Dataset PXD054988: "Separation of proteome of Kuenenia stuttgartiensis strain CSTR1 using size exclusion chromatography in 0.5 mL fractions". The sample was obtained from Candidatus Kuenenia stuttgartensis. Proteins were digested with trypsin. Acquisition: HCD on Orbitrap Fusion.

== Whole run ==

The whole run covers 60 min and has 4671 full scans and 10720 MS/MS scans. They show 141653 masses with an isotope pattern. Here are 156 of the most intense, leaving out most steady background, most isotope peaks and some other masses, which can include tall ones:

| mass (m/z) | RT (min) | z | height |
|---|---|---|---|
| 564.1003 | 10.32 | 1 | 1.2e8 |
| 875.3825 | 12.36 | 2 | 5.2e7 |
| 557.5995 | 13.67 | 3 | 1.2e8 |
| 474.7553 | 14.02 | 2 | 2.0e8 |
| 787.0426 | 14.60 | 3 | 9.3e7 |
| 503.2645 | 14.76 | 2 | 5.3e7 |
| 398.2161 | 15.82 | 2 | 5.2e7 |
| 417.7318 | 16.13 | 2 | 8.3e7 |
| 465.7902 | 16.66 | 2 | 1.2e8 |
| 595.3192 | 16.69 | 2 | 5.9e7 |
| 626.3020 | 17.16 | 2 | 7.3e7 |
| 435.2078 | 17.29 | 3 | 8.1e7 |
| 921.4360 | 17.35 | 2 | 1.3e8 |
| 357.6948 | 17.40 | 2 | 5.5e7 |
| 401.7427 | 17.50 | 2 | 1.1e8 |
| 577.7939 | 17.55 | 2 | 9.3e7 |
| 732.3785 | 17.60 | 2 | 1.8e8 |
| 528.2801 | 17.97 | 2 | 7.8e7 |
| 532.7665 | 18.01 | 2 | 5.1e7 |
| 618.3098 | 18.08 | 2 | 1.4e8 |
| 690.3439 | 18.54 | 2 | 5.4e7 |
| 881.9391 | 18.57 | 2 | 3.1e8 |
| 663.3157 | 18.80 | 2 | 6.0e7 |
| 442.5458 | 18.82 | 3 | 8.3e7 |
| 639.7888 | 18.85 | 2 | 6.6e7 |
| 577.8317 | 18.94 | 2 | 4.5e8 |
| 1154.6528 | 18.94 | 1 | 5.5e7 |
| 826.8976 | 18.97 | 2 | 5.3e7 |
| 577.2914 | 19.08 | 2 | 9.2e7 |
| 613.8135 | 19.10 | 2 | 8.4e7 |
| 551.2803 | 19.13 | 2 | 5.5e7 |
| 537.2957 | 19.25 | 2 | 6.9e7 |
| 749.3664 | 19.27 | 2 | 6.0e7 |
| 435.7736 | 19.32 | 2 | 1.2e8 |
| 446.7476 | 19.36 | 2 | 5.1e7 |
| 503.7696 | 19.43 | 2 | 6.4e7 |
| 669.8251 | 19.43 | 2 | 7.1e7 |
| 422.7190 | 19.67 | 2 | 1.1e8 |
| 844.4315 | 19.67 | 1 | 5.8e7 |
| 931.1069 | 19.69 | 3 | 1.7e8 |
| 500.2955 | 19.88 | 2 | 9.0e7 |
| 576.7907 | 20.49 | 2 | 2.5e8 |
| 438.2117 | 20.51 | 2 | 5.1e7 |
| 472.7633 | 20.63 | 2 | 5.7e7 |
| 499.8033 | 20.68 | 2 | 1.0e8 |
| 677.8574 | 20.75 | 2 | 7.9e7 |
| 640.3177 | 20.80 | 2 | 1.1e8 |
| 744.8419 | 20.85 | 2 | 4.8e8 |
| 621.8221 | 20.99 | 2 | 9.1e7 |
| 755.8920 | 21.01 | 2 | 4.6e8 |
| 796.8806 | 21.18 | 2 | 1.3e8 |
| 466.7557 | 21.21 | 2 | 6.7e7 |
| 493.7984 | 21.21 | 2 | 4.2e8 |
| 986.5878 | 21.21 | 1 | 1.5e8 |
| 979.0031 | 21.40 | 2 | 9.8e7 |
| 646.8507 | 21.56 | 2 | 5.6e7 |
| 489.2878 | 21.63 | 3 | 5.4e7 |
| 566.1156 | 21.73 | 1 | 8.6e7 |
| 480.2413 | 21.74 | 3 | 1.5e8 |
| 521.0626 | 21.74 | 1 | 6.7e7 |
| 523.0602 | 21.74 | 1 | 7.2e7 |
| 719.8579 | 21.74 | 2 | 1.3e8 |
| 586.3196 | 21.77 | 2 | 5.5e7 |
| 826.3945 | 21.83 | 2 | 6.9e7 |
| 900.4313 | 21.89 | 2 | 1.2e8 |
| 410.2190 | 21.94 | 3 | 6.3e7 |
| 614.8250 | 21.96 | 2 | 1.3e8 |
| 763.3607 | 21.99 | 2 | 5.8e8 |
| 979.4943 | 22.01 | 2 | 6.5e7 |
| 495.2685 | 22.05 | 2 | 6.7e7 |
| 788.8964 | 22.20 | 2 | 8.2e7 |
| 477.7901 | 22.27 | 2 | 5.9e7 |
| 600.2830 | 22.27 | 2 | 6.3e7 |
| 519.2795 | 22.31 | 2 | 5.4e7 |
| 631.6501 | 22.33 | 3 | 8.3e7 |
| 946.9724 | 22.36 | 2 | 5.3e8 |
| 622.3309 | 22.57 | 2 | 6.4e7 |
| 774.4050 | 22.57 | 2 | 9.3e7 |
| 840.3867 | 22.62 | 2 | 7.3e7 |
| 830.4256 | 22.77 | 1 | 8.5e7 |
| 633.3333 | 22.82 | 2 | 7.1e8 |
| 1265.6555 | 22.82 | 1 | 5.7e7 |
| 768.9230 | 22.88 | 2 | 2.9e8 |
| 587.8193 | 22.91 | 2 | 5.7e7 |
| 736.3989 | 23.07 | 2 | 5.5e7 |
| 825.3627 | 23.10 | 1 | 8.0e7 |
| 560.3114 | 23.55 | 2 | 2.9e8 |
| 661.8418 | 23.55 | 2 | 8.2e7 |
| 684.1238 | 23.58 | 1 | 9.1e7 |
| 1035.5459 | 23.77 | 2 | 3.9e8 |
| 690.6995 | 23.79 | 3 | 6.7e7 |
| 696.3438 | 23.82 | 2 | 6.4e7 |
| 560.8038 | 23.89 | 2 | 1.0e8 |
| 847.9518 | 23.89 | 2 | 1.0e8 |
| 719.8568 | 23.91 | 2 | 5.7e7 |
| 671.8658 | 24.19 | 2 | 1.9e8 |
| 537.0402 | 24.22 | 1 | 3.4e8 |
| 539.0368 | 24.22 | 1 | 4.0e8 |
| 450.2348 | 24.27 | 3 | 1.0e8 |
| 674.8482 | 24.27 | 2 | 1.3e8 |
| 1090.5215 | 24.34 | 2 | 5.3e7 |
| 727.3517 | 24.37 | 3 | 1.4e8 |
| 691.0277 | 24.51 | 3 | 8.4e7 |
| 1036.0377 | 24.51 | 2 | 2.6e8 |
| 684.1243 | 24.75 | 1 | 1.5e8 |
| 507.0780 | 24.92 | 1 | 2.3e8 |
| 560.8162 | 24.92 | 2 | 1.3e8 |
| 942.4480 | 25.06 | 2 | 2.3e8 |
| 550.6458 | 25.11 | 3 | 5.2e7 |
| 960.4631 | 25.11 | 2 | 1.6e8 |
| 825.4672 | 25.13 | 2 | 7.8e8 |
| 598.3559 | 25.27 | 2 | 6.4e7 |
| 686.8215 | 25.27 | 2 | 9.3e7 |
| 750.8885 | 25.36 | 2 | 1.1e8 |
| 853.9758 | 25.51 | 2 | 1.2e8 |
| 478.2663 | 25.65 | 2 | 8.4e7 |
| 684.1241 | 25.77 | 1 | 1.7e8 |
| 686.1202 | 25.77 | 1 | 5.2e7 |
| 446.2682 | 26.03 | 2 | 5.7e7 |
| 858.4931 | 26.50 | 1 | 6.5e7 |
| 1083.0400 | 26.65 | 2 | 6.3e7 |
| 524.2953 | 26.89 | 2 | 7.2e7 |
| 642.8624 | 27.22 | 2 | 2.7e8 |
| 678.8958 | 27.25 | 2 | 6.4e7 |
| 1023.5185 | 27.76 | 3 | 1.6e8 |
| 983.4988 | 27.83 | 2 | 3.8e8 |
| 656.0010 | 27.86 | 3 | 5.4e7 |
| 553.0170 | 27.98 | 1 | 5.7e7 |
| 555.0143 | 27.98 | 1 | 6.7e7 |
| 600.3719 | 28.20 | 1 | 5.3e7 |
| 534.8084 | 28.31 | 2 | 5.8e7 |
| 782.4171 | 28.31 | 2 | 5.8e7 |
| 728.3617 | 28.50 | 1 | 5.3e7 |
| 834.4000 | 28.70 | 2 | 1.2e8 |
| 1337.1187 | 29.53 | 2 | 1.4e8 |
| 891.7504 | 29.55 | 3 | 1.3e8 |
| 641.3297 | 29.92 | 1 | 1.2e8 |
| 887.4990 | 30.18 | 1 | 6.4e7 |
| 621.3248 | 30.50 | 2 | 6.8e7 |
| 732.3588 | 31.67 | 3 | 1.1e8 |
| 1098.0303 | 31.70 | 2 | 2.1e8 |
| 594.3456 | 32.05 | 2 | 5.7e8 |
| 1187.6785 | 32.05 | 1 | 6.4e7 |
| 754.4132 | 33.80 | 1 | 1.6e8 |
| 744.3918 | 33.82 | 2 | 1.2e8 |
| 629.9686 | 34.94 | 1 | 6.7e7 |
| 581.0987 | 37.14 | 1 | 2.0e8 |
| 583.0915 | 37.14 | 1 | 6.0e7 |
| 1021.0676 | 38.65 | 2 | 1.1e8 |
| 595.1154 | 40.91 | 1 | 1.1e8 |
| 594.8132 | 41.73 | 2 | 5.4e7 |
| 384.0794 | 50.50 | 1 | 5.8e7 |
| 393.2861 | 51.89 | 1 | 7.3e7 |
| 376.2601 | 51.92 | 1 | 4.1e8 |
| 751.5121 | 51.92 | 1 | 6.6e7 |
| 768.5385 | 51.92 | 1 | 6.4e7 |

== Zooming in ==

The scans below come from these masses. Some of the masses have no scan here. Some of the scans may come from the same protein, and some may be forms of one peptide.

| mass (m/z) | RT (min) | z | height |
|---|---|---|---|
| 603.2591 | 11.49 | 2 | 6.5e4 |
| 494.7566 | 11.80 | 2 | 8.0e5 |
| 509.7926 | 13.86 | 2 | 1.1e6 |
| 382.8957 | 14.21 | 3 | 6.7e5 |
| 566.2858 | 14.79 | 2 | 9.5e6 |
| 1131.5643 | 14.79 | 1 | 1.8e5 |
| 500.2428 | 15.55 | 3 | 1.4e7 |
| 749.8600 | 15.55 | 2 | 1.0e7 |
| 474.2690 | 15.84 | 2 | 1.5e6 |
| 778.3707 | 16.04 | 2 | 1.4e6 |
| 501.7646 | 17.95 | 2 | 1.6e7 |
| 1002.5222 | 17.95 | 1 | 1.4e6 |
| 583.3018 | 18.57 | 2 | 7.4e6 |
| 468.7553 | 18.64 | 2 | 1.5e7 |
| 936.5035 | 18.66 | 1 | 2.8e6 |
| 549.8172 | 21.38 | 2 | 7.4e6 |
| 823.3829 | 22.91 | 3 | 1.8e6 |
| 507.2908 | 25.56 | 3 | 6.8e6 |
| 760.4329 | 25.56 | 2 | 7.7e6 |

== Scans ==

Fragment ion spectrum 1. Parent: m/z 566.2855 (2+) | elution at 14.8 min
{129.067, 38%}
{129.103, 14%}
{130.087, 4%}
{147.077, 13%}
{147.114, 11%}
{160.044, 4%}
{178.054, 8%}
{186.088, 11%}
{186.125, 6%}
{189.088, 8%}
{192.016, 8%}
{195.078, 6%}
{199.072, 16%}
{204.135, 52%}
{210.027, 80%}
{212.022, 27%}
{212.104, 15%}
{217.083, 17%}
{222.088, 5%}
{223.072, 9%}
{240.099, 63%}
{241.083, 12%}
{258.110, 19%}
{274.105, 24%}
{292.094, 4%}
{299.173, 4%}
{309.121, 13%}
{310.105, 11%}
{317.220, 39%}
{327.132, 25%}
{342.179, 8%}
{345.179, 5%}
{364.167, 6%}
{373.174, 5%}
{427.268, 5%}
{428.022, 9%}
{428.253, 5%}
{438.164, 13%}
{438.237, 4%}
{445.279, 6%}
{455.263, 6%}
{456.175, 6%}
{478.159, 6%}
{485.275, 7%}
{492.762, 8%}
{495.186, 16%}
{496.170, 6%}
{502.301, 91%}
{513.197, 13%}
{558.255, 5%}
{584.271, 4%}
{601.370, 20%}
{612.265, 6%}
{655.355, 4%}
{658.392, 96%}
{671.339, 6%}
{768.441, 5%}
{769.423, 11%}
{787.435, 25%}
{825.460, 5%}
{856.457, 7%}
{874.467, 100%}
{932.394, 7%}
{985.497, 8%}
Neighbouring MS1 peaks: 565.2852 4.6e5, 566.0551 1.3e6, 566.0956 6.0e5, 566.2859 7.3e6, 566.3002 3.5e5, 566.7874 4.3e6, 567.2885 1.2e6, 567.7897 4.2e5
Top candidate: EQSEGVGQIGK
Conf.: confident, 99%
Not ruled out: n/a
Protein: Methyl-accepting chemotaxis protein-like protein (mcp, Q1PXN8, Kuenenia stuttgartiensis)
Annotated peaks:
{129.067, 38%} ?
{129.103, 14%} y1-H2O
{130.087, 4%} y1-NH3
{147.077, 13%} ?
{147.114, 11%} y1
{160.044, 4%} ?
{178.054, 8%} ?
{186.088, 11%} int. GQ
{186.125, 6%} y2-H2O
{189.088, 8%} int. SE-CO
{192.016, 8%} ?
{195.078, 6%} ?
{199.072, 16%} int. SE-H2O
{204.135, 52%} y2
{210.027, 80%} ?
{212.022, 27%} ?
{212.104, 15%} ?
{217.083, 17%} int. SE
{222.088, 5%} ?
{223.072, 9%} ?
{240.099, 63%} b2-H2O
{241.083, 12%} b2-NH3
{258.110, 19%} b2
{274.105, 24%} int. SEG
{292.094, 4%} ?
{299.173, 4%} int. GQI
{309.121, 13%} ?
{310.105, 11%} ?
{317.220, 39%} y3
{327.132, 25%} b3-H2O
{342.179, 8%} int. GVGQ
{345.179, 5%} ?
{364.167, 6%} ?
{373.174, 5%} int. SEGV
{427.268, 5%} y4-H2O
{428.022, 9%} ?
{428.253, 5%} y4-NH3
{438.164, 13%} ?
{438.237, 4%} ?
{445.279, 6%} y4
{455.263, 6%} ?
{456.175, 6%} b4-H2O
{478.159, 6%} ?
{485.275, 7%} y5-NH3
{492.762, 8%} y10-H2O^2
{495.186, 16%} ?
{496.170, 6%} ?
{502.301, 91%} y5
{513.197, 13%} b5-H2O
{558.255, 5%} ?
{584.271, 4%} ?
{601.370, 20%} y6
{612.265, 6%} b6-H2O
{655.355, 4%} ?
{658.392, 96%} y7
{671.339, 6%} ?
{768.441, 5%} ?
{769.423, 11%} y8-H2O
{787.435, 25%} y8
{825.460, 5%} ?
{856.457, 7%} y9-H2O
{874.467, 100%} y9
{932.394, 7%} ?
{985.497, 8%} y10-NH3

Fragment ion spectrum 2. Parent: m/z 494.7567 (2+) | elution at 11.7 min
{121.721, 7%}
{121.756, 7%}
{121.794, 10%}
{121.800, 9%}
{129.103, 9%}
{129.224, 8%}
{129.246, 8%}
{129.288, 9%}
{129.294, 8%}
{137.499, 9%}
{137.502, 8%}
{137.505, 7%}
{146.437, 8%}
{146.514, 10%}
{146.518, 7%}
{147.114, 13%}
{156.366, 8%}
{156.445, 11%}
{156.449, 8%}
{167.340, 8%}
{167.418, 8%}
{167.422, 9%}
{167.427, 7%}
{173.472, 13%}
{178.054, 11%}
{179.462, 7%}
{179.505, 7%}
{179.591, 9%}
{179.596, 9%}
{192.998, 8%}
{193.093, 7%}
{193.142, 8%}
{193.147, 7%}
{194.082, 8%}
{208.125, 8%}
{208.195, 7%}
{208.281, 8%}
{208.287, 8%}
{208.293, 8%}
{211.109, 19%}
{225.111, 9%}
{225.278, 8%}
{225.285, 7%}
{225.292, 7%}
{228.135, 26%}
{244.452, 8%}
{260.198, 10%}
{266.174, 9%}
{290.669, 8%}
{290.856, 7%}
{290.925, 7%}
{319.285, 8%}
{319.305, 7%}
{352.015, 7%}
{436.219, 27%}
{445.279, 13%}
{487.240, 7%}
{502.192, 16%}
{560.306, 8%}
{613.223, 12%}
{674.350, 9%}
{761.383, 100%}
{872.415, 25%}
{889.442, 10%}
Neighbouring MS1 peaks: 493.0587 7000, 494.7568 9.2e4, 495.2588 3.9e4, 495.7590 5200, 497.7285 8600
Top candidate: VQSNDNALK
Conf.: confident, 99%
Not ruled out: n/a
Protein: Methyl-accepting chemotaxis protein-like protein (mcp, Q1PXN8, Kuenenia stuttgartiensis)
Annotated peaks:
{121.721, 7%} ?
{121.756, 7%} ?
{121.794, 10%} ?
{121.800, 9%} ?
{129.103, 9%} y1-H2O
{129.224, 8%} ?
{129.246, 8%} ?
{129.288, 9%} ?
{129.294, 8%} ?
{137.499, 9%} ?
{137.502, 8%} ?
{137.505, 7%} ?
{146.437, 8%} ?
{146.514, 10%} ?
{146.518, 7%} ?
{147.114, 13%} y1
{156.366, 8%} ?
{156.445, 11%} ?
{156.449, 8%} ?
{167.340, 8%} ?
{167.418, 8%} ?
{167.422, 9%} ?
{167.427, 7%} ?
{173.472, 13%} ?
{178.054, 11%} ?
{179.462, 7%} ?
{179.505, 7%} ?
{179.591, 9%} ?
{179.596, 9%} ?
{192.998, 8%} ?
{193.093, 7%} ?
{193.142, 8%} ?
{193.147, 7%} ?
{194.082, 8%} ?
{208.125, 8%} ?
{208.195, 7%} ?
{208.281, 8%} ?
{208.287, 8%} ?
{208.293, 8%} ?
{211.109, 19%} b2-NH3
{225.111, 9%} ?
{225.278, 8%} ?
{225.285, 7%} ?
{225.292, 7%} ?
{228.135, 26%} b2
{244.452, 8%} ?
{260.198, 10%} y2
{266.174, 9%} ?
{290.669, 8%} ?
{290.856, 7%} ?
{290.925, 7%} ?
{319.285, 8%} ?
{319.305, 7%} ?
{352.015, 7%} ?
{436.219, 27%} y8-H2O^2
{445.279, 13%} y4
{487.240, 7%} ?
{502.192, 16%} ?
{560.306, 8%} y5
{613.223, 12%} ?
{674.350, 9%} y6
{761.383, 100%} y7
{872.415, 25%} y8-NH3
{889.442, 10%} y8

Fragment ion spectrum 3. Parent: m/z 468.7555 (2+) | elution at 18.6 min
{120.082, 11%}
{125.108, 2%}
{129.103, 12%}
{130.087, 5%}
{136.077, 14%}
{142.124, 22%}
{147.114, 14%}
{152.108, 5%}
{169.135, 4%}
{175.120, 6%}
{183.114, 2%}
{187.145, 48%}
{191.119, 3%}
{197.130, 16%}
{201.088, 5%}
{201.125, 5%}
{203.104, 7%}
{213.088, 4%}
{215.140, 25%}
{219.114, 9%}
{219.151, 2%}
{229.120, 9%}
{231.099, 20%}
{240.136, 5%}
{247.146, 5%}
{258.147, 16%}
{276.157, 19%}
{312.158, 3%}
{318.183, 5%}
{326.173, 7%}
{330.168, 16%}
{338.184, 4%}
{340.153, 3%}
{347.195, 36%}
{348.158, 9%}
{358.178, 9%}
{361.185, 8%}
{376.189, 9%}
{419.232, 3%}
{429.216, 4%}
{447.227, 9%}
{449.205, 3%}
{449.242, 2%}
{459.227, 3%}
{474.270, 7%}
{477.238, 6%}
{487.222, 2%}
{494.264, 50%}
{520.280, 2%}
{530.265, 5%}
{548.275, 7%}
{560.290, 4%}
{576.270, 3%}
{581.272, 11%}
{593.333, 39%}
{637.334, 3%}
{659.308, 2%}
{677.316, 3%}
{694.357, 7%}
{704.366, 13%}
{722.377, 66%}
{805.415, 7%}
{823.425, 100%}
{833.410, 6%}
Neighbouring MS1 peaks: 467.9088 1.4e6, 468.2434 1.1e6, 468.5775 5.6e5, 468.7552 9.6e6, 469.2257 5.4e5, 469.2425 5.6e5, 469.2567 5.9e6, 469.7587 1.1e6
Top candidate: ITEVFAEK
Conf.: confident, 99%
Not ruled out: n/a
Protein: Methyl-accepting chemotaxis protein-like protein (mcp, Q1PXN8, Kuenenia stuttgartiensis)
Annotated peaks:
{120.082, 11%} immonium F
{125.108, 2%} ?
{129.103, 12%} y1-H2O
{130.087, 5%} y1-NH3
{136.077, 14%} ?
{142.124, 22%} ?
{147.114, 14%} y1
{152.108, 5%} ?
{169.135, 4%} ?
{175.120, 6%} ?
{183.114, 2%} ?
{187.145, 48%} a2
{191.119, 3%} int. FA-CO
{197.130, 16%} b2-H2O
{201.088, 5%} int. AE
{201.125, 5%} int. EV-CO
{203.104, 7%} int. TE-CO
{213.088, 4%} int. TE-H2O
{215.140, 25%} b2
{219.114, 9%} int. FA
{219.151, 2%} int. VF-CO
{229.120, 9%} int. EV
{231.099, 20%} int. TE
{240.136, 5%} ?
{247.146, 5%} int. VF
{258.147, 16%} y2-H2O
{276.157, 19%} y2
{312.158, 3%} ?
{318.183, 5%} int. VFA
{326.173, 7%} b3-H2O
{330.168, 16%} y3-NH3
{338.184, 4%} ?
{340.153, 3%} ?
{347.195, 36%} y3
{348.158, 9%} int. FAE
{358.178, 9%} int. EVF-H2O
{361.185, 8%} ?
{376.189, 9%} int. EVF
{419.232, 3%} ?
{429.216, 4%} ?
{447.227, 9%} int. EVFA
{449.205, 3%} ?
{449.242, 2%} ?
{459.227, 3%} ?
{474.270, 7%} ?
{477.238, 6%} y4-NH3
{487.222, 2%} ?
{494.264, 50%} y4
{520.280, 2%} ?
{530.265, 5%} ?
{548.275, 7%} ?
{560.290, 4%} ?
{576.270, 3%} ?
{581.272, 11%} ?
{593.333, 39%} y5
{637.334, 3%} ?
{659.308, 2%} ?
{677.316, 3%} ?
{694.357, 7%} ?
{704.366, 13%} y6-H2O
{722.377, 66%} y6
{805.415, 7%} y7-H2O
{823.425, 100%} y7
{833.410, 6%} ?
Likely also present: IKHDAEAYLGER/3 at m/z 467.91, with y1 (175.120), y3 (361.185), y4 (474.270), y5 (637.334), b6 (694.357)

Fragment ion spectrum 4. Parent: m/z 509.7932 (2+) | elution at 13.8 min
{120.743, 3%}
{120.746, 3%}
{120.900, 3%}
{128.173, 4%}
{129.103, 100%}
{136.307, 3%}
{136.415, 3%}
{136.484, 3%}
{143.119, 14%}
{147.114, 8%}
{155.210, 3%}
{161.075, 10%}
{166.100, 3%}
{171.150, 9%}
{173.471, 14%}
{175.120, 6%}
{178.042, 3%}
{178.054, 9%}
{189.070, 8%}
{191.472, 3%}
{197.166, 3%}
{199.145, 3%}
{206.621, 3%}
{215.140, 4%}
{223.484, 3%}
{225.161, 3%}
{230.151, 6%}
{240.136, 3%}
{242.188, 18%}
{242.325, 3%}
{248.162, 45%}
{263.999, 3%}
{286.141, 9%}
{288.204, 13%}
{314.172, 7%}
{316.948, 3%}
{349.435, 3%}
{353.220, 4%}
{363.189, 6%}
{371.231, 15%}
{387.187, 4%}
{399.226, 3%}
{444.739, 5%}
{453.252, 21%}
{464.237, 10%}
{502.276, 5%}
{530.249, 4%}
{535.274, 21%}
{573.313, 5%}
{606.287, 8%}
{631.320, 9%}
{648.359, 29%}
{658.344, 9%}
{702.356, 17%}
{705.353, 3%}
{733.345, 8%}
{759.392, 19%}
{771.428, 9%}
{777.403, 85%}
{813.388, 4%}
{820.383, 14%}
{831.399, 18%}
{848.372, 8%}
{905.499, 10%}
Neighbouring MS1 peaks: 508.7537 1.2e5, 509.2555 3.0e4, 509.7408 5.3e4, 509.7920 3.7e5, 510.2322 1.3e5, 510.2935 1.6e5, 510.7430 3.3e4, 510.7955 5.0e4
Top candidate: LKEIATDTK
Conf.: confident, 99%
Not ruled out: n/a
Protein: Methyl-accepting chemotaxis protein-like protein (mcp, Q1PXN8, Kuenenia stuttgartiensis)
Annotated peaks:
{120.743, 3%} ?
{120.746, 3%} ?
{120.900, 3%} ?
{128.173, 4%} ?
{129.103, 100%} y1-H2O
{136.307, 3%} ?
{136.415, 3%} ?
{136.484, 3%} ?
{143.119, 14%} ?
{147.114, 8%} y1
{155.210, 3%} ?
{161.075, 10%} ?
{166.100, 3%} ?
{171.150, 9%} ?
{173.471, 14%} ?
{175.120, 6%} ?
{178.042, 3%} ?
{178.054, 9%} ?
{189.070, 8%} ?
{191.472, 3%} ?
{197.166, 3%} ?
{199.145, 3%} ?
{206.621, 3%} ?
{215.140, 4%} ?
{223.484, 3%} ?
{225.161, 3%} b2-NH3
{230.151, 6%} y2-H2O
{240.136, 3%} ?
{242.188, 18%} b2
{242.325, 3%} ?
{248.162, 45%} y2
{263.999, 3%} ?
{286.141, 9%} ?
{288.204, 13%} ?
{314.172, 7%} int. EIA
{316.948, 3%} ?
{349.435, 3%} ?
{353.220, 4%} b3-H2O
{363.189, 6%} y3
{371.231, 15%} b3
{387.187, 4%} ?
{399.226, 3%} ?
{444.739, 5%} y8-NH3^2
{453.252, 21%} y8^2
{464.237, 10%} y4
{502.276, 5%} ?
{530.249, 4%} ?
{535.274, 21%} y5
{573.313, 5%} ?
{606.287, 8%} ?
{631.320, 9%} ?
{648.359, 29%} y6
{658.344, 9%} ?
{702.356, 17%} ?
{705.353, 3%} ?
{733.345, 8%} ?
{759.392, 19%} y7-H2O
{771.428, 9%} b7
{777.403, 85%} y7
{813.388, 4%} ?
{820.383, 14%} ?
{831.399, 18%} ?
{848.372, 8%} ?
{905.499, 10%} y8

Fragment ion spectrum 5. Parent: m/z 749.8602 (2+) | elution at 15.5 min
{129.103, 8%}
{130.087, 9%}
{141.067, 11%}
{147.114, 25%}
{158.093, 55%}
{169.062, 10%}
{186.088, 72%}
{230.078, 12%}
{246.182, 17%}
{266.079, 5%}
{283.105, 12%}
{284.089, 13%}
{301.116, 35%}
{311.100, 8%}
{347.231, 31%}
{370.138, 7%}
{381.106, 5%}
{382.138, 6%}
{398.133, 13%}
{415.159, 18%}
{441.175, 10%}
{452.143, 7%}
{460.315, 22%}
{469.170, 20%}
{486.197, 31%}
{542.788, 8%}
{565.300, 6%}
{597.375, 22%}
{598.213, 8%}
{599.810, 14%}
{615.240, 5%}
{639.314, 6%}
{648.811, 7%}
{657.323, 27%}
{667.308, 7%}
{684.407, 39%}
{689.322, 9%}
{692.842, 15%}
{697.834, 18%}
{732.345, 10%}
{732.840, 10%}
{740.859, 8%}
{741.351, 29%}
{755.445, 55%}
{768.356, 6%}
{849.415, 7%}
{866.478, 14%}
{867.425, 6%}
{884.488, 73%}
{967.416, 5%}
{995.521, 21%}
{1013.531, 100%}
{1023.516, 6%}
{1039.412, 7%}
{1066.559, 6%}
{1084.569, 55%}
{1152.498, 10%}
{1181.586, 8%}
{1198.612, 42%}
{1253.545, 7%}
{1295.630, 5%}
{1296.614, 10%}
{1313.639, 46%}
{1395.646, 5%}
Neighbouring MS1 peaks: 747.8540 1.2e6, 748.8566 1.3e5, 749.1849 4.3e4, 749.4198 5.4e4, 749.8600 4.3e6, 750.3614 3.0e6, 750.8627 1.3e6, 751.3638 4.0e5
Top candidate: NADNAEEASHLTVK
Conf.: confident, 99%
Not ruled out: n/a
Protein: Methyl-accepting chemotaxis protein-like protein (mcp, Q1PXN8, Kuenenia stuttgartiensis)
Annotated peaks:
{129.103, 8%} y1-H2O
{130.087, 9%} y1-NH3
{141.067, 11%} ?
{147.114, 25%} y1
{158.093, 55%} a2
{169.062, 10%} b2-NH3
{186.088, 72%} b2
{230.078, 12%} int. DN
{246.182, 17%} y2
{266.079, 5%} ?
{283.105, 12%} b3-H2O
{284.089, 13%} b3-NH3
{301.116, 35%} b3
{311.100, 8%} ?
{347.231, 31%} y3
{370.138, 7%} ?
{381.106, 5%} ?
{382.138, 6%} ?
{398.133, 13%} b4-NH3
{415.159, 18%} b4
{441.175, 10%} ?
{452.143, 7%} ?
{460.315, 22%} y4
{469.170, 20%} b5-NH3
{486.197, 31%} b5
{542.788, 8%} y10^2
{565.300, 6%} ?
{597.375, 22%} y5
{598.213, 8%} b6-NH3
{599.810, 14%} y11^2
{615.240, 5%} b6
{639.314, 6%} ?
{648.811, 7%} y12-NH3^2
{657.323, 27%} y12^2
{667.308, 7%} ?
{684.407, 39%} y6
{689.322, 9%} ?
{692.842, 15%} y13^2
{697.834, 18%} ?
{732.345, 10%} ?
{732.840, 10%} ?
{740.859, 8%} parent-H2O^2
{741.351, 29%} parent-NH3^2
{755.445, 55%} y7
{768.356, 6%} ?
{849.415, 7%} ?
{866.478, 14%} y8-H2O
{867.425, 6%} ?
{884.488, 73%} y8
{967.416, 5%} ?
{995.521, 21%} y9-H2O
{1013.531, 100%} y9
{1023.516, 6%} ?
{1039.412, 7%} b10
{1066.559, 6%} y10-H2O
{1084.569, 55%} y10
{1152.498, 10%} b11
{1181.586, 8%} y11-NH3
{1198.612, 42%} y11
{1253.545, 7%} b12
{1295.630, 5%} y12-H2O
{1296.614, 10%} y12-NH3
{1313.639, 46%} y12
{1395.646, 5%} ?

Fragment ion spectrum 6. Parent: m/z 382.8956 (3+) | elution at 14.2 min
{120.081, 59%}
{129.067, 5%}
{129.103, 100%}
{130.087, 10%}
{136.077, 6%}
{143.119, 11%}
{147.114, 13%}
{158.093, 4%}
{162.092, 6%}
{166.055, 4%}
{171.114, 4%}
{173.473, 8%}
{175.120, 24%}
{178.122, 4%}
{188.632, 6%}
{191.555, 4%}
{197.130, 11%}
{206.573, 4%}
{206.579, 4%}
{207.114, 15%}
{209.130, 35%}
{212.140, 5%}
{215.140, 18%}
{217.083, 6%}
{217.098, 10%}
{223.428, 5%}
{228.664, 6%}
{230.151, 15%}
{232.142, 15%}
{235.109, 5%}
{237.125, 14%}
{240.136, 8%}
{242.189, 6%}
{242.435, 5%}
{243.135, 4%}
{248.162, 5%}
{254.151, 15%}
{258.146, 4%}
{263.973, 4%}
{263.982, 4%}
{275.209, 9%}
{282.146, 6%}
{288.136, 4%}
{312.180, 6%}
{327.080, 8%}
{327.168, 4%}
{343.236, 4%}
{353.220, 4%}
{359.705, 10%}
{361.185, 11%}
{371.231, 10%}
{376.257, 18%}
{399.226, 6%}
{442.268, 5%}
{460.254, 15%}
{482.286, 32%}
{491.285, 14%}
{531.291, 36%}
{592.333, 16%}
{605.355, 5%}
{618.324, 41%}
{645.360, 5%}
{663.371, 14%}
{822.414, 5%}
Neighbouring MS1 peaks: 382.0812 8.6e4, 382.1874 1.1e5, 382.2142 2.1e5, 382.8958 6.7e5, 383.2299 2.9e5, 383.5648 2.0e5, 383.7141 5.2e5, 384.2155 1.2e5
Compared with scan 4, this peptide measures about 128.09 Da heavier. Shared peaks include that scan's b2, b3 and y1. Shifted by that mass: scan 4's y2 to 376.257 (y3 here), y3 to 491.285 (y4 here), y4 to 592.333 (y5 here), y5 to 663.371 (y6 here).
Top candidate: LKEIATDTKK
Conf.: confident, 99%
Not ruled out: n/a
Protein: Methyl-accepting chemotaxis protein-like protein (mcp, Q1PXN8, Kuenenia stuttgartiensis)
Annotated peaks:
{120.081, 59%} ?
{129.067, 5%} ?
{129.103, 100%} y1-H2O
{130.087, 10%} y1-NH3
{136.077, 6%} ?
{143.119, 11%} ?
{147.114, 13%} y1
{158.093, 4%} ?
{162.092, 6%} ?
{166.055, 4%} ?
{171.114, 4%} ?
{173.473, 8%} ?
{175.120, 24%} ?
{178.122, 4%} ?
{188.632, 6%} y3^2
{191.555, 4%} ?
{197.130, 11%} ?
{206.573, 4%} ?
{206.579, 4%} ?
{207.114, 15%} ?
{209.130, 35%} ?
{212.140, 5%} ?
{215.140, 18%} ?
{217.083, 6%} ?
{217.098, 10%} ?
{223.428, 5%} ?
{228.664, 6%} ?
{230.151, 15%} ?
{232.142, 15%} ?
{235.109, 5%} ?
{237.125, 14%} ?
{240.136, 8%} ?
{242.189, 6%} b2
{242.435, 5%} ?
{243.135, 4%} ?
{248.162, 5%} ?
{254.151, 15%} ?
{258.146, 4%} ?
{263.973, 4%} ?
{263.982, 4%} ?
{275.209, 9%} y2
{282.146, 6%} ?
{288.136, 4%} ?
{312.180, 6%} ?
{327.080, 8%} ?
{327.168, 4%} ?
{343.236, 4%} a3
{353.220, 4%} b3-H2O
{359.705, 10%} ?
{361.185, 11%} ?
{371.231, 10%} b3
{376.257, 18%} y3
{399.226, 6%} ?
{442.268, 5%} ?
{460.254, 15%} ?
{482.286, 32%} ?
{491.285, 14%} y4
{531.291, 36%} ?
{592.333, 16%} y5
{605.355, 5%} ?
{618.324, 41%} ?
{645.360, 5%} y6-H2O
{663.371, 14%} y6
{822.414, 5%} ?
Likely also present: FSAVEGR/2 at m/z 383.20, with y1 (175.120), y2 (232.142), b2 (235.109), y3 (361.185), y4 (460.254), y5 (531.291), y6 (618.324)

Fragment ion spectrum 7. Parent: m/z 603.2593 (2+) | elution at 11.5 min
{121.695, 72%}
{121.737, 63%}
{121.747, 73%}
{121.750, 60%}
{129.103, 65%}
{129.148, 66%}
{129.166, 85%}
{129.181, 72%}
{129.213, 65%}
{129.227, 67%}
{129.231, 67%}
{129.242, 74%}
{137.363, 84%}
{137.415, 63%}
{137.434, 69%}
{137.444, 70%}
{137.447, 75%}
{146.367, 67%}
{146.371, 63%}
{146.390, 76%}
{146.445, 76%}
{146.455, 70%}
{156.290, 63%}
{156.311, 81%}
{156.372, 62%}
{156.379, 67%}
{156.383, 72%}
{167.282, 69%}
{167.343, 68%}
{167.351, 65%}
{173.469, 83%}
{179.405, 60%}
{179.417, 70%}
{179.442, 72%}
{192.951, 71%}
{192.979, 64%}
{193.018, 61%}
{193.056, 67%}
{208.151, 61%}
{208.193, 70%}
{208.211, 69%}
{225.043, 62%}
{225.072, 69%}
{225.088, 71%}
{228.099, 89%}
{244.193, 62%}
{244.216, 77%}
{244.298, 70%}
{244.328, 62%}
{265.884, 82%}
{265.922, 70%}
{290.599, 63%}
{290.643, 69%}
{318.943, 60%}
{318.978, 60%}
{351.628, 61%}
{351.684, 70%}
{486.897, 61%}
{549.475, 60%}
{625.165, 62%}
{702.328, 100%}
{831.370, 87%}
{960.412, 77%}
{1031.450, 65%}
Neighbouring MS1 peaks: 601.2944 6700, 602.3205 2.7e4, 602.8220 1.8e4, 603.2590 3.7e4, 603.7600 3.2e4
Top candidate: SSAEEGHETMK
Conf.: leaning, 75%
Not ruled out: n/a
Protein: Methyl-accepting chemotaxis protein-like protein (mcp, Q1PXN8, Kuenenia stuttgartiensis), if the peptide is right
Annotated peaks:
{121.695, 72%} ?
{121.737, 63%} ?
{121.747, 73%} ?
{121.750, 60%} ?
{129.103, 65%} y1-H2O
{129.148, 66%} ?
{129.166, 85%} ?
{129.181, 72%} ?
{129.213, 65%} ?
{129.227, 67%} ?
{129.231, 67%} ?
{129.242, 74%} ?
{137.363, 84%} ?
{137.415, 63%} ?
{137.434, 69%} ?
{137.444, 70%} ?
{137.447, 75%} ?
{146.367, 67%} ?
{146.371, 63%} ?
{146.390, 76%} ?
{146.445, 76%} ?
{146.455, 70%} ?
{156.290, 63%} ?
{156.311, 81%} ?
{156.372, 62%} ?
{156.379, 67%} ?
{156.383, 72%} ?
{167.282, 69%} ?
{167.343, 68%} ?
{167.351, 65%} ?
{173.469, 83%} ?
{179.405, 60%} ?
{179.417, 70%} ?
{179.442, 72%} ?
{192.951, 71%} ?
{192.979, 64%} ?
{193.018, 61%} ?
{193.056, 67%} ?
{208.151, 61%} ?
{208.193, 70%} ?
{208.211, 69%} ?
{225.043, 62%} ?
{225.072, 69%} ?
{225.088, 71%} ?
{228.099, 89%} b3-H2O
{244.193, 62%} ?
{244.216, 77%} ?
{244.298, 70%} ?
{244.328, 62%} ?
{265.884, 82%} ?
{265.922, 70%} ?
{290.599, 63%} ?
{290.643, 69%} ?
{318.943, 60%} ?
{318.978, 60%} ?
{351.628, 61%} ?
{351.684, 70%} ?
{486.897, 61%} ?
{549.475, 60%} ?
{625.165, 62%} ?
{702.328, 100%} y6
{831.370, 87%} y7
{960.412, 77%} y8
{1031.450, 65%} y9

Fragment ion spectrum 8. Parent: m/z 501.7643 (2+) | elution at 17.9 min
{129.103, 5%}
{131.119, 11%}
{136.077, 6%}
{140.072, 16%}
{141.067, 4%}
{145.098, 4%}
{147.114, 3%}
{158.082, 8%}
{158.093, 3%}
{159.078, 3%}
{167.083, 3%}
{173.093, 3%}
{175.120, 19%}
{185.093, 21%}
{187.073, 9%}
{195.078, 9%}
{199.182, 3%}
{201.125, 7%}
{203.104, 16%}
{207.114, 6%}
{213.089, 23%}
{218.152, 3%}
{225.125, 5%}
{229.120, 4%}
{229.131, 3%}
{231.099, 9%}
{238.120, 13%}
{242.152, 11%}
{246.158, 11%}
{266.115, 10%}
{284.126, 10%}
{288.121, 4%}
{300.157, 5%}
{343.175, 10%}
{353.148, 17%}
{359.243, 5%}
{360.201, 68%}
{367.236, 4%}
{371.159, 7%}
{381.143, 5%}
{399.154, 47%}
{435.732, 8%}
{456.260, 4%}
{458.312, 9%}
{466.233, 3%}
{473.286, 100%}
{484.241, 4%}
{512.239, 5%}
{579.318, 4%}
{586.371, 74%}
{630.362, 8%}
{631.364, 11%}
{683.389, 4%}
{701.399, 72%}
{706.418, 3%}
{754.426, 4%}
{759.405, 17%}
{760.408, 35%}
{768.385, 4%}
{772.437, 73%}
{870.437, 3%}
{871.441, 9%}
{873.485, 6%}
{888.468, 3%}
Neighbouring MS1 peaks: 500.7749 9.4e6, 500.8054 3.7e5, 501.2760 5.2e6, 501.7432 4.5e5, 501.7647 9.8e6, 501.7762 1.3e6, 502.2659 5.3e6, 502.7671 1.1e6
Top candidate: ETADLINAR
Conf.: confident, 99%
Not ruled out: n/a
Protein: Methyl-accepting chemotaxis protein-like protein (mcp, Q1PXN8, Kuenenia stuttgartiensis)
Annotated peaks:
{129.103, 5%} ?
{131.119, 11%} ?
{136.077, 6%} ?
{140.072, 16%} ?
{141.067, 4%} ?
{145.098, 4%} int. TA-CO
{147.114, 3%} ?
{158.082, 8%} ?
{158.093, 3%} y1-NH3
{159.078, 3%} int. AD-CO
{167.083, 3%} ?
{173.093, 3%} int. TA
{175.120, 19%} y1
{185.093, 21%} ?
{187.073, 9%} int. AD
{195.078, 9%} ?
{199.182, 3%} ?
{201.125, 7%} int. DL-CO
{203.104, 16%} a2
{207.114, 6%} ?
{213.089, 23%} b2-H2O
{218.152, 3%} ?
{225.125, 5%} ?
{229.120, 4%} int. DL
{229.131, 3%} y2-NH3
{231.099, 9%} b2
{238.120, 13%} ?
{242.152, 11%} ?
{246.158, 11%} y2
{266.115, 10%} ?
{284.126, 10%} b3-H2O
{288.121, 4%} int. TAD
{300.157, 5%} int. ADL
{343.175, 10%} y3-NH3
{353.148, 17%} ?
{359.243, 5%} ?
{360.201, 68%} y3
{367.236, 4%} ?
{371.159, 7%} ?
{381.143, 5%} ?
{399.154, 47%} b4-H2O
{435.732, 8%} ?
{456.260, 4%} y4-NH3
{458.312, 9%} ?
{466.233, 3%} ?
{473.286, 100%} y4
{484.241, 4%} ?
{512.239, 5%} b5-H2O
{579.318, 4%} ?
{586.371, 74%} y5
{630.362, 8%} ?
{631.364, 11%} ?
{683.389, 4%} y6-H2O
{701.399, 72%} y6
{706.418, 3%} ?
{754.426, 4%} y7-H2O
{759.405, 17%} ?
{760.408, 35%} ?
{768.385, 4%} ?
{772.437, 73%} y7
{870.437, 3%} ?
{871.441, 9%} ?
{873.485, 6%} y8
{888.468, 3%} ?

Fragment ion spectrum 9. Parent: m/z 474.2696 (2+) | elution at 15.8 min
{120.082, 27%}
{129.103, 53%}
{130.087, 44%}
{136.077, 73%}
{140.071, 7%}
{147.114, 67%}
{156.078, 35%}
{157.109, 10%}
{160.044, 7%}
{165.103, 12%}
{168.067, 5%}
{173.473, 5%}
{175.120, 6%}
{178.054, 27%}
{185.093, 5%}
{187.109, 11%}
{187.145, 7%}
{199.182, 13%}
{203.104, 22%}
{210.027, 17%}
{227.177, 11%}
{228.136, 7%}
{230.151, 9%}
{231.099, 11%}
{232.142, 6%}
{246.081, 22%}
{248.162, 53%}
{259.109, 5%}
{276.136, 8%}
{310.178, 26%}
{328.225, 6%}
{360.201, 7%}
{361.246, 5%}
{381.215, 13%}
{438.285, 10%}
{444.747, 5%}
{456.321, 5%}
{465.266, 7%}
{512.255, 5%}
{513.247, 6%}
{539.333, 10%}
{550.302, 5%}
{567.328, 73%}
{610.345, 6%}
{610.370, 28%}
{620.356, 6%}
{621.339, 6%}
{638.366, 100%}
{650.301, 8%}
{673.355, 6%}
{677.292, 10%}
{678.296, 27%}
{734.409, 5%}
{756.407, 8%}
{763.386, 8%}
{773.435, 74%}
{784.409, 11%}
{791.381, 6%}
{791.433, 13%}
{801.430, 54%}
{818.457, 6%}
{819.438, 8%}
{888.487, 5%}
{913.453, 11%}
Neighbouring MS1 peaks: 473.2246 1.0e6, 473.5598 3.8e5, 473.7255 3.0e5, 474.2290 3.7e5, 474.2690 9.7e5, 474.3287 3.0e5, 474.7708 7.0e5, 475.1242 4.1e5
Top candidate: RPALEAYK
Conf.: confident, 99%
Not ruled out: n/a
Protein: Methyl-accepting chemotaxis protein-like protein (mcp, Q1PXN8, Kuenenia stuttgartiensis)
Annotated peaks:
{120.082, 27%} ?
{129.103, 53%} y1-H2O
{130.087, 44%} y1-NH3
{136.077, 73%} immonium Y
{140.071, 7%} ?
{147.114, 67%} y1
{156.078, 35%} ?
{157.109, 10%} ?
{160.044, 7%} ?
{165.103, 12%} ?
{168.067, 5%} ?
{173.473, 5%} ?
{175.120, 6%} ?
{178.054, 27%} ?
{185.093, 5%} ?
{187.109, 11%} ?
{187.145, 7%} ?
{199.182, 13%} ?
{203.104, 22%} ?
{210.027, 17%} ?
{227.177, 11%} ?
{228.136, 7%} ?
{230.151, 9%} ?
{231.099, 11%} ?
{232.142, 6%} ?
{246.081, 22%} ?
{248.162, 53%} ?
{259.109, 5%} ?
{276.136, 8%} ?
{310.178, 26%} y2
{328.225, 6%} ?
{360.201, 7%} ?
{361.246, 5%} ?
{381.215, 13%} y3
{438.285, 10%} b4
{444.747, 5%} ?
{456.321, 5%} ?
{465.266, 7%} parent-H2O^2
{512.255, 5%} ?
{513.247, 6%} ?
{539.333, 10%} a5
{550.302, 5%} b5-NH3
{567.328, 73%} b5
{610.345, 6%} ?
{610.370, 28%} a6
{620.356, 6%} b6-H2O
{621.339, 6%} b6-NH3
{638.366, 100%} b6
{650.301, 8%} ?
{673.355, 6%} ?
{677.292, 10%} ?
{678.296, 27%} ?
{734.409, 5%} ?
{756.407, 8%} ?
{763.386, 8%} ?
{773.435, 74%} a7
{784.409, 11%} b7-NH3
{791.381, 6%} ?
{791.433, 13%} y7
{801.430, 54%} b7
{818.457, 6%} ?
{819.438, 8%} ?
{888.487, 5%} ?
{913.453, 11%} ?

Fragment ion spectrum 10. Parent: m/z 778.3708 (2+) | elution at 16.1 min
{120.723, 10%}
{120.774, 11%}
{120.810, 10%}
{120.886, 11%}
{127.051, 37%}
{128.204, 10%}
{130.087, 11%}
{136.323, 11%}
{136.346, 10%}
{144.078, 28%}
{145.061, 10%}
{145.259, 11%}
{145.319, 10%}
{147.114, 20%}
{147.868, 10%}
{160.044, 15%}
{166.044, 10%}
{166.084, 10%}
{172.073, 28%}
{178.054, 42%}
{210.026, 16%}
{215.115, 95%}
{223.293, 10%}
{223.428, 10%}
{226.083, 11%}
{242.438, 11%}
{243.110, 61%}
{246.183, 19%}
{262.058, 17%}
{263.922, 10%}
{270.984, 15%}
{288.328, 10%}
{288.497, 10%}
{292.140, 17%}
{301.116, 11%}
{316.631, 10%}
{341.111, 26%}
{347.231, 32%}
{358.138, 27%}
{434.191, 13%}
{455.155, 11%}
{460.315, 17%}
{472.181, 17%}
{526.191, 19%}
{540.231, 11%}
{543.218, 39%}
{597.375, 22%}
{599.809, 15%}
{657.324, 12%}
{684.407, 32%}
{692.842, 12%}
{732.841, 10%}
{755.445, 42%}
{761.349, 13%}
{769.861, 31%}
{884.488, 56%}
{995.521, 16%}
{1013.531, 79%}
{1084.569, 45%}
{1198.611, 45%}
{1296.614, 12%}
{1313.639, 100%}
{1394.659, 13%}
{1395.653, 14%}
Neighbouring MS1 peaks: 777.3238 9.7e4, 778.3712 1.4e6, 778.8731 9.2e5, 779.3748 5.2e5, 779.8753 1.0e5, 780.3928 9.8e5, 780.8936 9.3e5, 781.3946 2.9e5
Relative to scan 5, the neutral mass is about 57.02 Da heavier. Shared peaks include that scan's y8, y9, y10, y11, y11^2, y12, y12^2 and y13^2. Moved by the same mass: that scan's b2 to 243.110, b3 to 358.138, b4 to 472.181, b5 to 543.218.
Top candidate: (+57.02)-NADNAEEASHLTVK
Conf.: tentative, 60%
Not ruled out: n/a
Protein: Methyl-accepting chemotaxis protein-like protein (mcp, Q1PXN8, Kuenenia stuttgartiensis), if the peptide is right
Annotated peaks:
{120.723, 10%} ?
{120.774, 11%} ?
{120.810, 10%} ?
{120.886, 11%} ?
{127.051, 37%} ?
{128.204, 10%} ?
{130.087, 11%} y1-NH3
{136.323, 11%} ?
{136.346, 10%} ?
{144.078, 28%} a1
{145.061, 10%} ?
{145.259, 11%} ?
{145.319, 10%} ?
{147.114, 20%} y1
{147.868, 10%} ?
{160.044, 15%} ?
{166.044, 10%} ?
{166.084, 10%} ?
{172.073, 28%} b1
{178.054, 42%} ?
{210.026, 16%} ?
{215.115, 95%} a2
{223.293, 10%} ?
{223.428, 10%} ?
{226.083, 11%} b2-NH3
{242.438, 11%} ?
{243.110, 61%} b2
{246.183, 19%} y2
{262.058, 17%} ?
{263.922, 10%} ?
{270.984, 15%} ?
{288.328, 10%} ?
{288.497, 10%} ?
{292.140, 17%} ?
{301.116, 11%} int. ADN
{316.631, 10%} ?
{341.111, 26%} b3-NH3
{347.231, 32%} y3
{358.138, 27%} b3
{434.191, 13%} ?
{455.155, 11%} b4-NH3
{460.315, 17%} y4
{472.181, 17%} b4
{526.191, 19%} b5-NH3
{540.231, 11%} ?
{543.218, 39%} b5
{597.375, 22%} y5
{599.809, 15%} y11^2
{657.324, 12%} y12^2
{684.407, 32%} y6
{692.842, 12%} y13^2
{732.841, 10%} ?
{755.445, 42%} y7
{761.349, 13%} ?
{769.861, 31%} parent-NH3^2
{884.488, 56%} y8
{995.521, 16%} y9-H2O
{1013.531, 79%} y9
{1084.569, 45%} y10
{1198.611, 45%} y11
{1296.614, 12%} y12-NH3
{1313.639, 100%} y12
{1394.659, 13%} ?
{1395.653, 14%} ?

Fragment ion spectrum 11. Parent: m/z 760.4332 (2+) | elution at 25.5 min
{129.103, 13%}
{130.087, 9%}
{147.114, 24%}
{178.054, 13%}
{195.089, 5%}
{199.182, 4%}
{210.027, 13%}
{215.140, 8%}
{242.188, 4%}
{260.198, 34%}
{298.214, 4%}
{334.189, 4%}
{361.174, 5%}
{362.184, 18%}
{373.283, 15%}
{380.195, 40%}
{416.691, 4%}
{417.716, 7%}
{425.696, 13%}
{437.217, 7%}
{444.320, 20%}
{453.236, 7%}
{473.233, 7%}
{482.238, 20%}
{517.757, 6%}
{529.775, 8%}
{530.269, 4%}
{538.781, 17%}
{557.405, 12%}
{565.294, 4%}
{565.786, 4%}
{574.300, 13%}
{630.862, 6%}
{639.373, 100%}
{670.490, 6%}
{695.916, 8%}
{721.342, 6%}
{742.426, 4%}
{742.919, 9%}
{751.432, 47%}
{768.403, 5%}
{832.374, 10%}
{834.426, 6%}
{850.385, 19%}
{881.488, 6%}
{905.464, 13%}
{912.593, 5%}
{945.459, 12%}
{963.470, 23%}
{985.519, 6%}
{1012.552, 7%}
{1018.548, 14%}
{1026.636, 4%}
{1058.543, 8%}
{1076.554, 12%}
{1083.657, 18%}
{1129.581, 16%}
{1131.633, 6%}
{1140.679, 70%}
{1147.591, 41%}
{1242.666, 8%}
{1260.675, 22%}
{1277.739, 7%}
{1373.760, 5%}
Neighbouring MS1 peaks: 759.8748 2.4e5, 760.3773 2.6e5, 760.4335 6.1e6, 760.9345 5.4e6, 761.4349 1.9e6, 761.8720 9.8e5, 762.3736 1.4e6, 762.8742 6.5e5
Top candidate: ELHGGNNQILAIIK
Conf.: confident, 99%
Not ruled out: n/a
Protein: Methyl-accepting chemotaxis protein-like protein (mcp, Q1PXN8, Kuenenia stuttgartiensis)
Annotated peaks:
{129.103, 13%} y1-H2O
{130.087, 9%} y1-NH3
{147.114, 24%} y1
{178.054, 13%} ?
{195.089, 5%} int. HG
{199.182, 4%} ?
{210.027, 13%} ?
{215.140, 8%} a2
{242.188, 4%} y2-H2O
{260.198, 34%} y2
{298.214, 4%} int. ILA
{334.189, 4%} ?
{361.174, 5%} ?
{362.184, 18%} b3-H2O
{373.283, 15%} y3
{380.195, 40%} b3
{416.691, 4%} b8-H2O^2
{417.716, 7%} ?
{425.696, 13%} b8^2
{437.217, 7%} b4
{444.320, 20%} y4
{453.236, 7%} ?
{473.233, 7%} b9-H2O^2
{482.238, 20%} b9^2
{517.757, 6%} ?
{529.775, 8%} b10-H2O^2
{530.269, 4%} b10-NH3^2
{538.781, 17%} b10^2
{557.405, 12%} y5
{565.294, 4%} b11-H2O^2
{565.786, 4%} b11-NH3^2
{574.300, 13%} b11^2
{630.862, 6%} y12-NH3^2
{639.373, 100%} y12^2
{670.490, 6%} y6
{695.916, 8%} y13^2
{721.342, 6%} ?
{742.426, 4%} ?
{742.919, 9%} ?
{751.432, 47%} parent-H2O^2
{768.403, 5%} ?
{832.374, 10%} b8-H2O
{834.426, 6%} ?
{850.385, 19%} b8
{881.488, 6%} ?
{905.464, 13%} ?
{912.593, 5%} y8
{945.459, 12%} b9-H2O
{963.470, 23%} b9
{985.519, 6%} ?
{1012.552, 7%} ?
{1018.548, 14%} ?
{1026.636, 4%} y9
{1058.543, 8%} b10-H2O
{1076.554, 12%} b10
{1083.657, 18%} y10
{1129.581, 16%} b11-H2O
{1131.633, 6%} ?
{1140.679, 70%} y11
{1147.591, 41%} b11
{1242.666, 8%} b12-H2O
{1260.675, 22%} b12
{1277.739, 7%} y12
{1373.760, 5%} b13

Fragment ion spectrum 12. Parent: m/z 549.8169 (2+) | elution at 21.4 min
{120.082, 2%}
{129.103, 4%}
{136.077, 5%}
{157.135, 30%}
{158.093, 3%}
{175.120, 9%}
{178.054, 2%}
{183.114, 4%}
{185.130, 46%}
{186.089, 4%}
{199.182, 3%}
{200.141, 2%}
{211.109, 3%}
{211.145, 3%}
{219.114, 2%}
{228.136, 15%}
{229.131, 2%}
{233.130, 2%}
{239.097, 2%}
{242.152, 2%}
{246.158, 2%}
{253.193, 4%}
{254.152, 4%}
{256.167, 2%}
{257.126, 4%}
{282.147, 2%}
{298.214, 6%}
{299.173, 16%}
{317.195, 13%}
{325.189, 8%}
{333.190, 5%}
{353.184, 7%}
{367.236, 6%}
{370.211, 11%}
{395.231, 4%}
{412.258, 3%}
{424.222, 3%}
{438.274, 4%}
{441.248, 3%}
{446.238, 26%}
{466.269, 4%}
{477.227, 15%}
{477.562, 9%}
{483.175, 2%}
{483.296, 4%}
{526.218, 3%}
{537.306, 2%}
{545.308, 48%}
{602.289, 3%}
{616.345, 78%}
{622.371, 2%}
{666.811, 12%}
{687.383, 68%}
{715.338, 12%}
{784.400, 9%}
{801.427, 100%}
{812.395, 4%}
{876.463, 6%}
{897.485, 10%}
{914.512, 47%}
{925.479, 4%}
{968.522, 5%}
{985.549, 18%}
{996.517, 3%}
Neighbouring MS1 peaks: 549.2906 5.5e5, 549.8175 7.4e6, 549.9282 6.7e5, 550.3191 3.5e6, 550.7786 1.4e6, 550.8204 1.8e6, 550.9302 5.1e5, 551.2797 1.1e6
Top candidate: LALNAAVEAAR
Conf.: confident, 99%
Not ruled out: n/a
Protein: Methyl-accepting chemotaxis protein-like protein (mcp, Q1PXN8, Kuenenia stuttgartiensis)
Annotated peaks:
{120.082, 2%} ?
{129.103, 4%} ?
{136.077, 5%} ?
{157.135, 30%} a2
{158.093, 3%} y1-NH3
{175.120, 9%} y1
{178.054, 2%} ?
{183.114, 4%} ?
{185.130, 46%} b2
{186.089, 4%} int. NA
{199.182, 3%} ?
{200.141, 2%} int. LN-CO
{211.109, 3%} ?
{211.145, 3%} ?
{219.114, 2%} ?
{228.136, 15%} int. LN
{229.131, 2%} y2-NH3
{233.130, 2%} ?
{239.097, 2%} ?
{242.152, 2%} int. AAV
{246.158, 2%} y2
{253.193, 4%} ?
{254.152, 4%} ?
{256.167, 2%} ?
{257.126, 4%} int. NAA
{282.147, 2%} ?
{298.214, 6%} b3
{299.173, 16%} int. ALN
{317.195, 13%} y3
{325.189, 8%} ?
{333.190, 5%} ?
{353.184, 7%} ?
{367.236, 6%} ?
{370.211, 11%} int. ALNA
{395.231, 4%} b4-NH3
{412.258, 3%} b4
{424.222, 3%} ?
{438.274, 4%} ?
{441.248, 3%} ?
{446.238, 26%} y4
{466.269, 4%} b5-NH3
{477.227, 15%} ?
{477.562, 9%} ?
{483.175, 2%} ?
{483.296, 4%} b5
{526.218, 3%} ?
{537.306, 2%} b6-NH3
{545.308, 48%} y5
{602.289, 3%} ?
{616.345, 78%} y6
{622.371, 2%} ?
{666.811, 12%} ?
{687.383, 68%} y7
{715.338, 12%} ?
{784.400, 9%} y8-NH3
{801.427, 100%} y8
{812.395, 4%} ?
{876.463, 6%} ?
{897.485, 10%} y9-NH3
{914.512, 47%} y9
{925.479, 4%} ?
{968.522, 5%} y10-NH3
{985.549, 18%} y10
{996.517, 3%} ?

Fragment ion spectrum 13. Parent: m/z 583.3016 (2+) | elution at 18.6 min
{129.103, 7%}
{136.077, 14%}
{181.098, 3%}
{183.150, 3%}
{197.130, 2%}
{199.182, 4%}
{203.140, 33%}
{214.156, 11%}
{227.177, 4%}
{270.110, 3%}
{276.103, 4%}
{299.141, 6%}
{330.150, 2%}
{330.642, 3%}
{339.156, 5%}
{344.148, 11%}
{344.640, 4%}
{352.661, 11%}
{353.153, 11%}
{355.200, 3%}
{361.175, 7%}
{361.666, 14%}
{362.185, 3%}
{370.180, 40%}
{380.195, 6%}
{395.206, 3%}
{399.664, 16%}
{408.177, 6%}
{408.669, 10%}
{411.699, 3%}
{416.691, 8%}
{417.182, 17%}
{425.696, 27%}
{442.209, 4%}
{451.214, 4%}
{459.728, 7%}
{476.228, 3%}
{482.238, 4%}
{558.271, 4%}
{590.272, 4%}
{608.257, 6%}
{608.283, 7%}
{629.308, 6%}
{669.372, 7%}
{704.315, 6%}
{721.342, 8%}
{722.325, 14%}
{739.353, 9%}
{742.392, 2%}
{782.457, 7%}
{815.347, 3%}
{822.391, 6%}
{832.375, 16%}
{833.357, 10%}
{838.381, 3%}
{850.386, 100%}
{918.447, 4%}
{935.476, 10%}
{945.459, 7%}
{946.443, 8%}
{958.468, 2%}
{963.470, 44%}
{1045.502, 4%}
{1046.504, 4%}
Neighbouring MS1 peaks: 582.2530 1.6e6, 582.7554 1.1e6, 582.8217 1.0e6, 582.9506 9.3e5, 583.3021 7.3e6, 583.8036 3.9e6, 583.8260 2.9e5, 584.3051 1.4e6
Relative to scan 11, the neutral mass is about 354.26 Da lighter. The peaks in common include that scan's b3, b8, b8^2, b9 and b9^2. Shifted by that mass: that scan's y5 to 203.140 (y2 here).
Top candidate: ELHGGNNQILA
Conf.: confident, 99%
Not ruled out: n/a
Protein: Methyl-accepting chemotaxis protein-like protein (mcp, Q1PXN8, Kuenenia stuttgartiensis)
Annotated peaks:
{129.103, 7%} ?
{136.077, 14%} ?
{181.098, 3%} ?
{183.150, 3%} ?
{197.130, 2%} ?
{199.182, 4%} int. IL-CO
{203.140, 33%} y2
{214.156, 11%} ?
{227.177, 4%} int. IL
{270.110, 3%} ?
{276.103, 4%} ?
{299.141, 6%} ?
{330.150, 2%} ?
{330.642, 3%} ?
{339.156, 5%} ?
{344.148, 11%} ?
{344.640, 4%} ?
{352.661, 11%} b7-H2O^2
{353.153, 11%} b7-NH3^2
{355.200, 3%} ?
{361.175, 7%} ?
{361.666, 14%} b7^2
{362.185, 3%} b3-H2O
{370.180, 40%} ?
{380.195, 6%} b3
{395.206, 3%} ?
{399.664, 16%} ?
{408.177, 6%} ?
{408.669, 10%} ?
{411.699, 3%} ?
{416.691, 8%} b8-H2O^2
{417.182, 17%} b8-NH3^2
{425.696, 27%} b8^2
{442.209, 4%} ?
{451.214, 4%} ?
{459.728, 7%} ?
{476.228, 3%} b5-H2O
{482.238, 4%} b9^2
{558.271, 4%} ?
{590.272, 4%} b6-H2O
{608.257, 6%} ?
{608.283, 7%} b6
{629.308, 6%} ?
{669.372, 7%} ?
{704.315, 6%} b7-H2O
{721.342, 8%} ?
{722.325, 14%} b7
{739.353, 9%} ?
{742.392, 2%} ?
{782.457, 7%} ?
{815.347, 3%} ?
{822.391, 6%} a8
{832.375, 16%} b8-H2O
{833.357, 10%} b8-NH3
{838.381, 3%} ?
{850.386, 100%} b8
{918.447, 4%} ?
{935.476, 10%} a9
{945.459, 7%} b9-H2O
{946.443, 8%} b9-NH3
{958.468, 2%} ?
{963.470, 44%} b9
{1045.502, 4%} ?
{1046.504, 4%} ?

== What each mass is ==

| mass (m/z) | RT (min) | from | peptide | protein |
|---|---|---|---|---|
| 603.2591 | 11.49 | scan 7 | SSAEEGHETMK (uncertain) | mcp, if the peptide is right |
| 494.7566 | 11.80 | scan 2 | VQSNDNALK | mcp |
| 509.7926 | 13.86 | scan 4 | LKEIATDTK | mcp |
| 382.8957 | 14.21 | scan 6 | LKEIATDTKK | mcp |
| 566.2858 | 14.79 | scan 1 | EQSEGVGQIGK | mcp |
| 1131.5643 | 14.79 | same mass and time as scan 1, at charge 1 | EQSEGVGQIGK | mcp |
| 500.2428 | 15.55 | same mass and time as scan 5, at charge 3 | NADNAEEASHLTVK | mcp |
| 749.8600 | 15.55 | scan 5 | NADNAEEASHLTVK | mcp |
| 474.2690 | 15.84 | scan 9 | RPALEAYK | mcp |
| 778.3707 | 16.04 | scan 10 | (+57.02)-NADNAEEASHLTVK (uncertain) | mcp, if the peptide is right |
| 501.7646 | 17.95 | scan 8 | ETADLINAR | mcp |
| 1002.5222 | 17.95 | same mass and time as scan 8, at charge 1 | ETADLINAR | mcp |
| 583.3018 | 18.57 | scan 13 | ELHGGNNQILA | mcp |
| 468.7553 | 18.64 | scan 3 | ITEVFAEK | mcp |
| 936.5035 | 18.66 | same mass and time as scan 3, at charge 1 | ITEVFAEK | mcp |
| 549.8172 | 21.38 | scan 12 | LALNAAVEAAR | mcp |
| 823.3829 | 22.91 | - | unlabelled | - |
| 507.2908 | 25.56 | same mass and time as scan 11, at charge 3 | ELHGGNNQILAIIK | mcp |
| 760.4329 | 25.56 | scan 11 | ELHGGNNQILAIIK | mcp |

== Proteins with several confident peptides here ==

- Scans 1, 2, 3, 4, 5, 6, 8, 9, 11, 12 and 13: 11 peptides of Methyl-accepting chemotaxis protein-like protein (mcp, Q1PXN8, Kuenenia stuttgartiensis). These scans cover residues 315-328, 349-362, 374-384, 412-447, 461-471 and 542-549 of its 584 residues. Scans 7 and 10 may belong here too.